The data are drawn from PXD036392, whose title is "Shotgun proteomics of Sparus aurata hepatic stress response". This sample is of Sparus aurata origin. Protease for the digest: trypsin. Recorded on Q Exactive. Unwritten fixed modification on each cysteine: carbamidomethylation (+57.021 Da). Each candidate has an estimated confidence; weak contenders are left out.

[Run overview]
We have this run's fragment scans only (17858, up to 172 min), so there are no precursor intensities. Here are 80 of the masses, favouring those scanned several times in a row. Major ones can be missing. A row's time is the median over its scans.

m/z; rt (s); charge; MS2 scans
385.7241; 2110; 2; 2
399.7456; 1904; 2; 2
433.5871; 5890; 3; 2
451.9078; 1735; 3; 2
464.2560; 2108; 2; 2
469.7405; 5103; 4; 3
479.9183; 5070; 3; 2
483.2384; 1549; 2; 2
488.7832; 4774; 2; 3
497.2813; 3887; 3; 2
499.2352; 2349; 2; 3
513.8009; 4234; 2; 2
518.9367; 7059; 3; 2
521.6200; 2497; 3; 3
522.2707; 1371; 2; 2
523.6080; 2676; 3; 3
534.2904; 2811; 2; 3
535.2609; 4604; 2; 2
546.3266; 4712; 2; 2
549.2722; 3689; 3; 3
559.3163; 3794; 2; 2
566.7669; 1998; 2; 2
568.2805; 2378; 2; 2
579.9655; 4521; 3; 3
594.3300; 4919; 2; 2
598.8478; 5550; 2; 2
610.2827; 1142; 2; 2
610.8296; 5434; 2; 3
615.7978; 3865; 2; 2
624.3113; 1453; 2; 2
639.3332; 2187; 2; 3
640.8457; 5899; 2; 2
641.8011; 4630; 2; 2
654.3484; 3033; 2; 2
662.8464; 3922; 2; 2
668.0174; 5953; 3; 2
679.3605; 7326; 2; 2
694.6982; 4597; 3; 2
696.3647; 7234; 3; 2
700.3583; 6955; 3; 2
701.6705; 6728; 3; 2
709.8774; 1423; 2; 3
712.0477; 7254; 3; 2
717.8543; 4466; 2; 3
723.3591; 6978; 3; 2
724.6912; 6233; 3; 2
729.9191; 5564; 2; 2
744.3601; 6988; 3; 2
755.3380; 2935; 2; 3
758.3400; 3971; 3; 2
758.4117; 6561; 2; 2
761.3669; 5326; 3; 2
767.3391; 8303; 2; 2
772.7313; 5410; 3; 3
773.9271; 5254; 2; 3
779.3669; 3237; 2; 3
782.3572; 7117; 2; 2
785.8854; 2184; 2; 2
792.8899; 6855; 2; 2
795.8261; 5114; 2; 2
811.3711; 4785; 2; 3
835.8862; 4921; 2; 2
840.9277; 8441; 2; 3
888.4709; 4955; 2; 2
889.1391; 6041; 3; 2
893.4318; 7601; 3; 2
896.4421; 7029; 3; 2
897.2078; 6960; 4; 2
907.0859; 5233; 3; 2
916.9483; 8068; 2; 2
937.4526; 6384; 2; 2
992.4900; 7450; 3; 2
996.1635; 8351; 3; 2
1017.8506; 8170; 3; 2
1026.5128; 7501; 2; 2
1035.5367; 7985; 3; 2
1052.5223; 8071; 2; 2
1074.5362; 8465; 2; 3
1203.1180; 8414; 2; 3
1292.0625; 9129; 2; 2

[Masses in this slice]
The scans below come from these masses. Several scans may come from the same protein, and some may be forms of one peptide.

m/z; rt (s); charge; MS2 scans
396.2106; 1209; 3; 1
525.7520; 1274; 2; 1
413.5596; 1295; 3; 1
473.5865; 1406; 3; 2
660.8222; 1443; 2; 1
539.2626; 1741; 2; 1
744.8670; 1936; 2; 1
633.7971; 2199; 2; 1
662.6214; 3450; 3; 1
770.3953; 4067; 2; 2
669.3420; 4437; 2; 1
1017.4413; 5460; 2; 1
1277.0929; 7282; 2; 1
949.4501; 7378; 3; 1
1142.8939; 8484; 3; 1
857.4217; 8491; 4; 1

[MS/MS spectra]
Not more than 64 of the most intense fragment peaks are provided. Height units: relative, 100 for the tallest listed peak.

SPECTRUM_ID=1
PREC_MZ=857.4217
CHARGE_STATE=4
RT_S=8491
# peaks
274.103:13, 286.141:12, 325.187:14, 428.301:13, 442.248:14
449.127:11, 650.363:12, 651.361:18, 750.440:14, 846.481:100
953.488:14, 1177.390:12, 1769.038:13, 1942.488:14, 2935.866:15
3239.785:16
Ion assignments: 650.36: y5+, 846.48: y7+ +PV, 274.10: b3+ +TGD, 953.49: b10-H2O+, 286.14: int(GDL), 325.19: int(PVQ)
Best hit: TGDLLVDLGSDQTSLHNPYNGGYYPVQLSFR, probability 60%; none of these, probability 40%

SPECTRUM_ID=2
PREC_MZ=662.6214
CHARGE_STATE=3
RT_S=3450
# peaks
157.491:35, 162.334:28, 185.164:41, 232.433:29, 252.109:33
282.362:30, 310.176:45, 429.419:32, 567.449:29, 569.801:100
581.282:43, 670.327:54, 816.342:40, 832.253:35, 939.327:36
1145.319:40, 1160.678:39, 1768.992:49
Ion assignments: 310.18: y2+ +YK, 816.34: y6+, 252.11: b2+ +NH, 670.33: b6+, 581.28: b5-H2O+
Best hit: NHFTVAQNEEFDEDYK, probability 90%

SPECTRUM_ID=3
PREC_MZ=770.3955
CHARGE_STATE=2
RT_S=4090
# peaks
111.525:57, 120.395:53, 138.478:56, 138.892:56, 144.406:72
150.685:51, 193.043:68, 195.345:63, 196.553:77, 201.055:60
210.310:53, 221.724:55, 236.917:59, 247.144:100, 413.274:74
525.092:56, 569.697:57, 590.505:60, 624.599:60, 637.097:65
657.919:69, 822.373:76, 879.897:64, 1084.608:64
Ion assignments: 822.37: y9+, 247.14: b2+ +VF
Best hit: VFLTSGLGGM[+15.9949]SGAQAK, probability 60%; none of these, probability 40%

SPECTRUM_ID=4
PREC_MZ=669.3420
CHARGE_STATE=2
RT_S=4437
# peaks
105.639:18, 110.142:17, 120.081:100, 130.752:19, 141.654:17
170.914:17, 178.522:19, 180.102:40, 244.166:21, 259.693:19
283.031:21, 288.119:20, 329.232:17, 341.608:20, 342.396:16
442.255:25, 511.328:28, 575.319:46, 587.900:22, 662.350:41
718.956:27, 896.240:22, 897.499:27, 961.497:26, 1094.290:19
Ion assignments: 575.32: y5+, 662.35: y6+ +S, 961.50: y9+ +GEI, 511.33: y5-CH4SO+, 897.50: y9-CH4SO+, 288.12: int(TGE), 120.08: imm. F
Best hit: GAFTGEISPAM[+15.9949]IK, probability 90%

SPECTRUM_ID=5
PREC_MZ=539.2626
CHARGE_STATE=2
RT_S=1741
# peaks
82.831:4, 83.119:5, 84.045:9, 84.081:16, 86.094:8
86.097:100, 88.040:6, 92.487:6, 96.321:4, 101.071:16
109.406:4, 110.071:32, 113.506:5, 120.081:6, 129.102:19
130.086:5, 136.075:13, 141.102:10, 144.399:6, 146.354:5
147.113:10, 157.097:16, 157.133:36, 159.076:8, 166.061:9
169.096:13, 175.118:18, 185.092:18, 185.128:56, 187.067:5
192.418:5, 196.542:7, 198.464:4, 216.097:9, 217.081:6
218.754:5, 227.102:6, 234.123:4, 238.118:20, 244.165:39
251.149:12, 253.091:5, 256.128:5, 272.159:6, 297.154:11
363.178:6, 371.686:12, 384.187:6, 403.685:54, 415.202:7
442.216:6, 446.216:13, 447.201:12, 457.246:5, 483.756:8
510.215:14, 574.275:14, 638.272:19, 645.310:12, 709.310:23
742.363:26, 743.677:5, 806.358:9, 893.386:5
Ion assignments: 175.12: y1+ +R, 363.18: y3+ +GM, 510.22: y4+ +M[+15.9949], 638.27: y5+ +Q, 709.31: y6+ +A, 806.36: y7+ +P, 403.69: y7++, 893.39: y8+ +S, 447.20: y8++, 185.13: b2+ +LA, 272.16: b3+ +S, 446.22: y4-CH4SO+, 574.28: y5-CH4SO+, 645.31: y6-CH4SO+, 742.36: y7-CH4SO+, 371.69: y7-CH4SO++, 415.20: y8-CH4SO++, 157.13: a2+, 244.17: a3+, 141.10: int(PA-CO), 157.10: int(SP-CO), 159.08: int(AS), 169.10: int(PA), 185.09: int(SP), 238.12: int(ASP-H2O), 256.13: int(ASP), 297.15: int(PAQ), 384.19: int(SPAQ), 84.05: imm. Q-NH3, 86.10: imm. L/I, 101.07: imm. Q
Best hit: LASPAQM[+15.9949]GMR, probability 90%; LASPAQMGM[+15.9949]R, probability 10%
Too few site-determining ions to place the modification firmly.

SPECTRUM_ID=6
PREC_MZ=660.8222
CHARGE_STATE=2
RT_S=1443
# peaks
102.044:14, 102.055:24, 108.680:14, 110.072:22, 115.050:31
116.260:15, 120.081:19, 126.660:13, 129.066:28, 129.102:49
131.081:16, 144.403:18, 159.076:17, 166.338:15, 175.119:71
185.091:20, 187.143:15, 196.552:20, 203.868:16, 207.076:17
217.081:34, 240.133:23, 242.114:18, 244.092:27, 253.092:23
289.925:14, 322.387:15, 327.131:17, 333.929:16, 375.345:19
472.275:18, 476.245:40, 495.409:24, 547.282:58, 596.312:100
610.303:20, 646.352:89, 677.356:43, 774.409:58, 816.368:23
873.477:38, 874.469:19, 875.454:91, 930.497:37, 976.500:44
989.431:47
Ion assignments: 175.12: y1+ +R, 476.25: y4+ +SVD, 547.28: y5+ +A, 646.35: y6+ +V, 774.41: y7+ +Q, 875.45: y8+ +T, 976.50: y9+ +T, 115.05: b2+ +GG, 244.09: b3+ +E, 327.13: b4-H2O+, 102.06: imm. E
Best hit: GGETTTQVASVDR, probability 99%

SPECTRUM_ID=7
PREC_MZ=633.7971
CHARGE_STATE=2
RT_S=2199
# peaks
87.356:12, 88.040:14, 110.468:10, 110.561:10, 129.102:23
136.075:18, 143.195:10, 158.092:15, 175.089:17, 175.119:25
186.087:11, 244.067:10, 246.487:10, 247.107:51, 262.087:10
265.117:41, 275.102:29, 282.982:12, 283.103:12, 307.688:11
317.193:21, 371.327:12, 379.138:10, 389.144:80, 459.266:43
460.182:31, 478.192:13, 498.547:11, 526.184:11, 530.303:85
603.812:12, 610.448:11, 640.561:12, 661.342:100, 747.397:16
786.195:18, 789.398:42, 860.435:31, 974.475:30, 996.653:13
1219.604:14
Ion assignments: 175.12: y1+ +R, 317.19: y3+ +AA, 459.27: y5+ +AA, 530.30: y6+ +A, 661.34: y7+ +M, 789.40: y8+ +Q, 860.44: y9+ +A, 974.48: y10+ +N, 478.19: b4+, 158.09: y1-NH3+, 275.10: b2-H2O+, 389.14: b3-H2O+, 460.18: b4-H2O+, 265.12: a2+, 186.09: int(NA), 136.08: imm. Y
Best hit: EYNAQMAAAAAR, probability 99%

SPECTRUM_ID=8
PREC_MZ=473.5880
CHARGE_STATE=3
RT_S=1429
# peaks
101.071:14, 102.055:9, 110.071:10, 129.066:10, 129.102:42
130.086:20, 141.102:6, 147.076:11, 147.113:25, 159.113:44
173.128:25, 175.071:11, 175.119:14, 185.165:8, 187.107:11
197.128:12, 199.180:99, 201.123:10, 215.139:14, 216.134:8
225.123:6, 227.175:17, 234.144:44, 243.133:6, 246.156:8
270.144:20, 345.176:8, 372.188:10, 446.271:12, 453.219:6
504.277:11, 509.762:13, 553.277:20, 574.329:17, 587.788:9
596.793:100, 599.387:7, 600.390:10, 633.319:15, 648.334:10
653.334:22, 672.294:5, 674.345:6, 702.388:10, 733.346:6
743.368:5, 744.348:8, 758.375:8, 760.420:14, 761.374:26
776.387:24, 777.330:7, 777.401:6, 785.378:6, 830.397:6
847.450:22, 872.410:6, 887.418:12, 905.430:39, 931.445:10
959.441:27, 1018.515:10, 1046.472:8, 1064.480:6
Ion assignments: 147.11: y1+ +K, 234.14: y2+ +S, 648.33: y5+ +REE, 776.39: y6+ +Q, 905.43: y7+ +E, 453.22: y7++, 1018.52: y8+ +I, 509.76: y8++, 553.28: y9++ +S, 596.79: y10++ +S, 653.33: y11++ +I, 227.18: b2+ +II, 129.10: y1-H2O+, 130.09: y1-NH3+, 216.13: y2-H2O+, 345.18: y3-H2O+, 758.38: y6-H2O+, 887.42: y7-H2O+, 587.79: y10-H2O++, 199.18: a2+, 147.08: int(SS-CO), 173.13: int(IS-CO), 175.07: int(SS), 201.12: int(IS), 215.14: int(IE-CO), 225.12: int(IE-H2O), 243.13: int(IE), 101.07: imm. Q, 102.06: imm. E
Best hit: IISSIEQREESK, probability 99%

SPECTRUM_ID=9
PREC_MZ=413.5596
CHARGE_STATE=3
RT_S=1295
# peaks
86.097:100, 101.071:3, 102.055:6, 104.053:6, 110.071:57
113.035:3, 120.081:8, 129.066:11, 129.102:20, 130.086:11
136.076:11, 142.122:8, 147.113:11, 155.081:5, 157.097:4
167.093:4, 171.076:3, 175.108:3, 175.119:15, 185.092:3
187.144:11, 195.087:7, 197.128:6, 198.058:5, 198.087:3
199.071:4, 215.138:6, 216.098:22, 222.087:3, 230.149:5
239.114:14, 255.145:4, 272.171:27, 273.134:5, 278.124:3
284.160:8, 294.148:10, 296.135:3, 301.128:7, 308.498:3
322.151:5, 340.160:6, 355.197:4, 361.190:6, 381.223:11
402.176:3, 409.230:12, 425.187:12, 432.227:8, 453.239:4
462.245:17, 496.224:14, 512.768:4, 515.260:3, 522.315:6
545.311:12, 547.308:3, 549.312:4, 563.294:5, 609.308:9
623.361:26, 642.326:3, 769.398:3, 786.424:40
Ion assignments: 175.12: y1+ +R, 272.17: y2+ +P, 409.23: y3+ +H, 522.32: y4+ +I, 623.36: y5+ +T, 786.42: y6+ +Y, 462.25: y7++ +H, 308.50: y7+++, 512.77: y8++ +T, 563.29: y9++ +T, 215.14: b2+ +IT, 255.15: y2-NH3+, 769.40: y6-NH3+, 197.13: b2-H2O+, 187.14: a2+, 239.11: int(TH), 273.13: int(HY-CO), 301.13: int(HY), 322.15: int(TTH-H2O), 340.16: int(TTH), 402.18: int(THY), 515.26: int(HYTI), 86.10: imm. L/I, 110.07: imm. H, 136.08: imm. Y
Best hit: ITTHYTIHPR, probability 99%

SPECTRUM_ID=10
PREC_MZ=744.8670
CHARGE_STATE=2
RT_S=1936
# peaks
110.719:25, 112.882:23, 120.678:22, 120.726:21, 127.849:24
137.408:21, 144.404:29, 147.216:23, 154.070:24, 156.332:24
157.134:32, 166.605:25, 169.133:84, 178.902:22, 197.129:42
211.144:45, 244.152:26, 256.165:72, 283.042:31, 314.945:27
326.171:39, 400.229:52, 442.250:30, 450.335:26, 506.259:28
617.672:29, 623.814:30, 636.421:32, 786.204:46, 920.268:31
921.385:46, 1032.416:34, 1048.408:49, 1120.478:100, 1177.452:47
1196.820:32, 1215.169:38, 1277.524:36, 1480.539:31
Ion assignments: 921.39: y9+, 1120.48: y11+ +AQ, 256.17: b3+ +LAA, 1032.42: y10-NH3+, 157.13: a2+
Best hit: LAAIAQGEEEGSGTR, probability 60%; none of these, probability 40%

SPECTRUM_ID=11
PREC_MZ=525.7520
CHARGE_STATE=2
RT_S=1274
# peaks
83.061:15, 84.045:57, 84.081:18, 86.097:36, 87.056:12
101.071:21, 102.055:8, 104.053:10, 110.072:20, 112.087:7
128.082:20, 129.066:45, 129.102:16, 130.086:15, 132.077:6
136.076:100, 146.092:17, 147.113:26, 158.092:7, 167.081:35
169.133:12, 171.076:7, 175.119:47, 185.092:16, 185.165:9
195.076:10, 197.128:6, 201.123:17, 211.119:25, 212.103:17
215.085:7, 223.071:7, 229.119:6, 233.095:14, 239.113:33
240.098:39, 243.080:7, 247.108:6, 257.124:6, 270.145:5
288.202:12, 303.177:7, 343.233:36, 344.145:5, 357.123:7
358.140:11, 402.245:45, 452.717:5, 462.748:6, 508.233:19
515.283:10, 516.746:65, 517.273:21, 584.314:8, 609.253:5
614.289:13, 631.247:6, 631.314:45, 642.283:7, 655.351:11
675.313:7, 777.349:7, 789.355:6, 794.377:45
Ion assignments: 175.12: y1+ +R, 288.20: y2+ +I, 402.25: y3+ +N, 517.27: y4+ +D, 631.31: y5+ +N, 794.38: y6+ +Y, 257.12: b2+ +QQ, 158.09: y1-NH3+, 614.29: y5-NH3+, 777.35: y6-NH3+, 452.72: y7-H2O++, 239.11: b2-H2O+, 240.10: b2-NH3+, 631.25: b5-H2O+, 101.07: a1+, 516.75: prec-H2O++, 84.05: imm. Q-NH3, 86.10: imm. L/I, 87.06: imm. N, 112.09: imm. R-NH3, 136.08: imm. Y
Best hit: QQYNDNIR, probability 99%

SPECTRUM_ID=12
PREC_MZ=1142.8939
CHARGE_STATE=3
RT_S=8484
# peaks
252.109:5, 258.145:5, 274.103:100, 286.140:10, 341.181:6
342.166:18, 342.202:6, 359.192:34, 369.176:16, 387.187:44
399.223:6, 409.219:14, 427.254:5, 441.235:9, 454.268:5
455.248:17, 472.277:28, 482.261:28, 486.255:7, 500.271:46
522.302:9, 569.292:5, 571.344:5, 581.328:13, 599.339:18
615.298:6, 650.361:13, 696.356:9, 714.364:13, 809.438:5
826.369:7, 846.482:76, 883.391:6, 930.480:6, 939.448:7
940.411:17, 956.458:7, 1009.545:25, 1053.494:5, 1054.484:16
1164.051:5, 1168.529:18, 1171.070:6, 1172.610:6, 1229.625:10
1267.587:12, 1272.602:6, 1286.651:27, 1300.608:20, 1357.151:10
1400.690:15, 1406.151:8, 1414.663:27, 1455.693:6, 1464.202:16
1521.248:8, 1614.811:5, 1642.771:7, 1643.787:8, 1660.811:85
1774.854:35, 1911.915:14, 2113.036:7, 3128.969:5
Ion assignments: 409.22: y3+ +SFR, 522.30: y4+ +L, 650.36: y5+ +Q, 846.48: y7+ +PV, 1009.55: y8+ +Y, 1172.61: y9+ +Y, 1229.63: y10+ +G, 1286.65: y11+ +G, 1400.69: y12+ +N, 1660.81: y14+ +PY, 1774.85: y15+ +N, 1911.92: y16+ +H, 956.46: y16++, 1171.07: y20++, 1300.61: y23++ +GSD, 1357.15: y24++ +L, 1414.66: y25++ +D, 1464.20: y26++ +V, 274.10: b3+ +TGD, 387.19: b4+ +L, 500.27: b5+ +L, 599.34: b6+ +V, 714.36: b7+ +D, 1643.79: y14-NH3+, 1406.15: y25-NH3++, 1455.69: y26-NH3++, 369.18: b4-H2O+, 482.26: b5-H2O+, 581.33: b6-H2O+, 696.36: b7-H2O+, 809.44: b8-H2O+, 359.19: a4+, 472.28: a5+, 571.34: a6+, 252.11: int(HN), 258.15: int(LGS), 286.14: int(GDL), 342.20: int(DLL), 399.22: int(GDLL)
Best hit: TGDLLVDLGSDQTSLHNPYNGGYYPVQLSFR, probability 99%

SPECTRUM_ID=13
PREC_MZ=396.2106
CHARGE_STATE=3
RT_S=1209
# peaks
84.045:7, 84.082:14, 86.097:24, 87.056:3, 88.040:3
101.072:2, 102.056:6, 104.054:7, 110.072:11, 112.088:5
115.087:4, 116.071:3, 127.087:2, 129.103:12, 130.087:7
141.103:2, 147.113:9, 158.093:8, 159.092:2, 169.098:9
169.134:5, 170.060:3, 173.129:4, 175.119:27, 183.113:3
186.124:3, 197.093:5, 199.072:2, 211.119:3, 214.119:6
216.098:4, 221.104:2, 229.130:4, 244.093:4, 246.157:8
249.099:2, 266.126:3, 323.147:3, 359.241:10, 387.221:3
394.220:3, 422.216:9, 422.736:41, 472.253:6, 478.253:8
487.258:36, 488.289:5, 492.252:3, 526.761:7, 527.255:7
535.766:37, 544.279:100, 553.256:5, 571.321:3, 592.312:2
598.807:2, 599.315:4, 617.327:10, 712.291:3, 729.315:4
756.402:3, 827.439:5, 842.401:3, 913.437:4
Ion assignments: 175.12: y1+ +R, 246.16: y2+ +A, 359.24: y3+ +L, 617.33: y5+ +EE, 387.22: y6++ +R, 422.74: y7++ +A, 487.26: y8++ +E, 544.28: y9++ +N, 214.12: b2+ +VN, 158.09: y1-NH3+, 229.13: y2-NH3+, 599.32: y5-H2O+, 756.40: y6-NH3+, 827.44: y7-NH3+, 478.25: y8-H2O++, 535.77: y9-NH3++, 197.09: b2-NH3+, 186.12: a2+, 216.10: int(NE-CO), 244.09: int(NE), 84.05: imm. E-H2O, 86.10: imm. L/I, 87.06: imm. N, 102.06: imm. E, 112.09: imm. R-NH3
Best hit: VNEAREELAR, probability 99%

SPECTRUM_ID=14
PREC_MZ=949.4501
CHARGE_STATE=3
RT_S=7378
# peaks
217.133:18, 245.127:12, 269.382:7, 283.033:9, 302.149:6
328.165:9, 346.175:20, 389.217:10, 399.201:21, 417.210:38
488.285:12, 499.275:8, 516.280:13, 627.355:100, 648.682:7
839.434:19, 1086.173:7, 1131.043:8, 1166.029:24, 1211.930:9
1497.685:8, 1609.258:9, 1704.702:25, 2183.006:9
Ion assignments: no assignments
Best hit: unassigned

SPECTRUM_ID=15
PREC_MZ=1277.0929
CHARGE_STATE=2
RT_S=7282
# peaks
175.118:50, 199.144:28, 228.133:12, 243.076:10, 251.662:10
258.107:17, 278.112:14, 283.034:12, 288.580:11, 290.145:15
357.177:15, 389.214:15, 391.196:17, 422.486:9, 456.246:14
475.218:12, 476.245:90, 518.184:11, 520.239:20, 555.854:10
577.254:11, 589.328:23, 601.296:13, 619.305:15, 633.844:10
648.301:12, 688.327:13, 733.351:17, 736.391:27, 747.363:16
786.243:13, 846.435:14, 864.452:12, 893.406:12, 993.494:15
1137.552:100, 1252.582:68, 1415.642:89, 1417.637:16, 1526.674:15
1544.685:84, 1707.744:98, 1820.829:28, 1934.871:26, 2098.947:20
Ion assignments: 175.12: y1+ +R, 290.15: y2+ +D, 389.21: y3+ +V, 476.25: y4+ +S, 589.33: y5+ +I, 736.39: y6+ +F, 864.45: y7+ +Q, 993.49: y8+ +E, 1137.55: y10+ +GS, 1252.58: y11+ +D, 1415.64: y12+ +Y, 1544.69: y13+ +E, 1707.74: y14+ +Y, 1820.83: y15+ +L, 1934.87: y16+ +N, 199.14: b2+ +VV, 456.25: b5+ +AGE, 619.31: b6+ +Y, 733.35: b7+ +N, 846.44: b8+ +L, 1526.67: y13-H2O+, 601.30: b6-H2O+, 228.13: int(NL), 258.11: int(EQ), 278.11: int(YN), 357.18: int(VAGE), 391.20: int(YNL), 520.24: int(EYNL)
Best hit: VVAGEYNLYEYDGSEQFISVDR, probability 75%; none of these, probability 25%

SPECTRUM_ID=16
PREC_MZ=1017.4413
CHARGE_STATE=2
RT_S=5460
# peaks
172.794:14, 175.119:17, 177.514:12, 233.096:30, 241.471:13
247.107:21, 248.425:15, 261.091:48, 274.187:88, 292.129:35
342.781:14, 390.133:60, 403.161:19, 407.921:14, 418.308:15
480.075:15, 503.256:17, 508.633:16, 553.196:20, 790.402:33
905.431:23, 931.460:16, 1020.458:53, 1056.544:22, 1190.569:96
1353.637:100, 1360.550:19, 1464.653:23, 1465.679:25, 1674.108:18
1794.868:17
Ion assignments: 175.12: y1+ +R, 274.19: y2+ +V, 503.26: y4+ +ND, 790.40: y7+ +SSL, 905.43: y8+ +D, 1020.46: y9+ +D, 1190.57: y11+ +GL, 1353.64: y12+ +Y, 261.09: b2+ +ME, 390.13: b3+ +E, 553.20: b4+ +Y, 1464.65: y13-NH3+, 233.10: a2+, 292.13: int(YQ)
Best hit: MEEYQYGLDDSSLNDVR, probability 99%

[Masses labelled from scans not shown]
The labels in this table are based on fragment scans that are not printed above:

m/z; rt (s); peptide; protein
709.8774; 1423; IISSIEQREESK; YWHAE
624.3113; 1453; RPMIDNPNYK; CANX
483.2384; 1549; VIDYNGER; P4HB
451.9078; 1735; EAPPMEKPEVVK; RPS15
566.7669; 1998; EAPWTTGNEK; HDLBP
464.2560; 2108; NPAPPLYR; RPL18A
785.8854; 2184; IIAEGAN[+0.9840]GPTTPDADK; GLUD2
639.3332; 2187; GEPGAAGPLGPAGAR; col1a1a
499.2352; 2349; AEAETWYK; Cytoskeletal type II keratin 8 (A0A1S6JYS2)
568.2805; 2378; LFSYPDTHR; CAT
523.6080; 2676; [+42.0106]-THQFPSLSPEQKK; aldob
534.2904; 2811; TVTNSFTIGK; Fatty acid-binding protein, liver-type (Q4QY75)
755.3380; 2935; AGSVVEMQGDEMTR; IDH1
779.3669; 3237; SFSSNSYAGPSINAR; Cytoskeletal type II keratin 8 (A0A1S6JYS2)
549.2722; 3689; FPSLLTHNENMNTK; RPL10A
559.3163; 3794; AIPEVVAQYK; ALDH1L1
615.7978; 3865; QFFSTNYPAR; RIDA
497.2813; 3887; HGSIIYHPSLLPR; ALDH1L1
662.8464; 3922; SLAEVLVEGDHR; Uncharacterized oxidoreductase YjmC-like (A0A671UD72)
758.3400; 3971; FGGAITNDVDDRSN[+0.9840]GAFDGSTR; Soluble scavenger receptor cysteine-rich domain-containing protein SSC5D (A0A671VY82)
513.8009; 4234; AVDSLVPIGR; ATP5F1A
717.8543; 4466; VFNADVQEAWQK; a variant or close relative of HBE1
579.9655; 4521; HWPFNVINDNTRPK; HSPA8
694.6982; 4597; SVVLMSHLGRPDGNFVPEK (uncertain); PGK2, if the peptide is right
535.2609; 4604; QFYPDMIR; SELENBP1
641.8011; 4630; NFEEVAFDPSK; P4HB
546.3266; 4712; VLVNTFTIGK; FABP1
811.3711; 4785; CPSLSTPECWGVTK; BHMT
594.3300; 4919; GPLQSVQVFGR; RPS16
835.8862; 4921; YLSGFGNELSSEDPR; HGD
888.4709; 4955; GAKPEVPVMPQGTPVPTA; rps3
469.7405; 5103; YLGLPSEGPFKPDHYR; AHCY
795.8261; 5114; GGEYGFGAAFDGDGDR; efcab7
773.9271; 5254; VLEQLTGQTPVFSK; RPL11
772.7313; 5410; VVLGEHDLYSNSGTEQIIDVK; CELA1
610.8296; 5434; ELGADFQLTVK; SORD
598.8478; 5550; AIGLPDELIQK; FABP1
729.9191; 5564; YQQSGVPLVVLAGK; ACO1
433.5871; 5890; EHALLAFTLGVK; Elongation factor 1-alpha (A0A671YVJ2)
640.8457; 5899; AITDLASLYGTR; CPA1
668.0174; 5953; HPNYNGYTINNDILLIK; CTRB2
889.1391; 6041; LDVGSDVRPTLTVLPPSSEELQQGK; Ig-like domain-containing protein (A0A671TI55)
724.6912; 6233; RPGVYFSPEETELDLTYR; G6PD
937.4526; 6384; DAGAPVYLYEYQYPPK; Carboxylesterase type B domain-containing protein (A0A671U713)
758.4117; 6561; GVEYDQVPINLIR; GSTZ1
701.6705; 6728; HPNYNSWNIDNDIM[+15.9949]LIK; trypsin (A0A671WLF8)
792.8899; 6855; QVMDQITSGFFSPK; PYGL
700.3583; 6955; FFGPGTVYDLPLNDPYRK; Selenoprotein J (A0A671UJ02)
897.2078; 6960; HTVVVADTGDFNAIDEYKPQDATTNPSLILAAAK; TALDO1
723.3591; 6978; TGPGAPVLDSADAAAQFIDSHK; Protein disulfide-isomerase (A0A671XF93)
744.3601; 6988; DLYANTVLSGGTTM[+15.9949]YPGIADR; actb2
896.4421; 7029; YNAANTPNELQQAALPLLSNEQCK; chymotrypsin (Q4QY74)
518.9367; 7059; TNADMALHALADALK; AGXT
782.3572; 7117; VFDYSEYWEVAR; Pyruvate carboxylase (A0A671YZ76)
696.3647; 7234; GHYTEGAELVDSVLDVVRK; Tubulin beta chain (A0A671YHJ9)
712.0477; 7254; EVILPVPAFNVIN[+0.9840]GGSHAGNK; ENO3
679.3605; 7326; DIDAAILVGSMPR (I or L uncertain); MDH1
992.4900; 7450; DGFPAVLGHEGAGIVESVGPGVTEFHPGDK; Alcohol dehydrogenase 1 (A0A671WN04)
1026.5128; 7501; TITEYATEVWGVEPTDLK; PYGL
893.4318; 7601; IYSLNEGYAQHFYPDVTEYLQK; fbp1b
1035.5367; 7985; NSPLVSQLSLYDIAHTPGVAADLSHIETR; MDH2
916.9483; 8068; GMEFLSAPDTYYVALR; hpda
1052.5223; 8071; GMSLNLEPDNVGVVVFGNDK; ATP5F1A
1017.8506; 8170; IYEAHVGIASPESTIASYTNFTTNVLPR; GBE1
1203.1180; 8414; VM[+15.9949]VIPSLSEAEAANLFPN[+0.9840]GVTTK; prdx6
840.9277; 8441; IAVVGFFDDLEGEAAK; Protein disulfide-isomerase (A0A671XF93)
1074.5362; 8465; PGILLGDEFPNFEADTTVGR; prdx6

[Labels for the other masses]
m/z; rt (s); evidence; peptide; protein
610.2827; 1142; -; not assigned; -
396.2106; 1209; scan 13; VNEAREELAR; a variant or close relative of arf2a
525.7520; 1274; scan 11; QQYNDNIR; UROC1
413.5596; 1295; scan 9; ITTHYTIHPR; ETFDH
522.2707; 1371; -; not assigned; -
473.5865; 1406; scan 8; IISSIEQREESK; YWHAE
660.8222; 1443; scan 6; GGETTTQVASVDR; ptgfrnb
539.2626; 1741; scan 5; LASPAQM[+15.9949]GMR (site uncertain); CTRB2
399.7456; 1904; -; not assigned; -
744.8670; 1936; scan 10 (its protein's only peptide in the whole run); LAAIAQGEEEGSGTR (uncertain); GCC2, if the peptide is right (rests on one peptide)
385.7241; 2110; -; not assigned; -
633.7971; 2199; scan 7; EYNAQMAAAAAR; lrrc59
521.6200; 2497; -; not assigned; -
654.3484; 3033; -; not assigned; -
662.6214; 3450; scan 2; NHFTVAQNEEFDEDYK; a variant or close relative of Sulfotransferase (A0A671VKQ3)
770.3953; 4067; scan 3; VFLTSGLGGM[+15.9949]SGAQAK (uncertain); UROC1, if the peptide is right
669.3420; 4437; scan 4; GAFTGEISPAM[+15.9949]IK; TPI1
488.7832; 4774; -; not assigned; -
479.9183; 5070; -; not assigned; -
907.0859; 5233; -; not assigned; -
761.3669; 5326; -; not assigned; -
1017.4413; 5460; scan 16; MEEYQYGLDDSSLNDVR; VMO1
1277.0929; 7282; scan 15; VVAGEYNLYEYDGSEQFISVDR (uncertain); -
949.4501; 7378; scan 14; not assigned; -
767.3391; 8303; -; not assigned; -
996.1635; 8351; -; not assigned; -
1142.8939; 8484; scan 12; TGDLLVDLGSDQTSLHNPYNGGYYPVQLSFR; UROC1
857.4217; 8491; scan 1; TGDLLVDLGSDQTSLHNPYNGGYYPVQLSFR (uncertain); UROC1, if the peptide is right
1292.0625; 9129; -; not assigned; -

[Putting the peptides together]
- Scans 11 and 12: 2 peptides of Urocanate hydratase (UROC1, A0A671VXR9). These scans cover residues 348-378 and 501-508 of its 691 residues. Scans 1 and 3 may belong here too.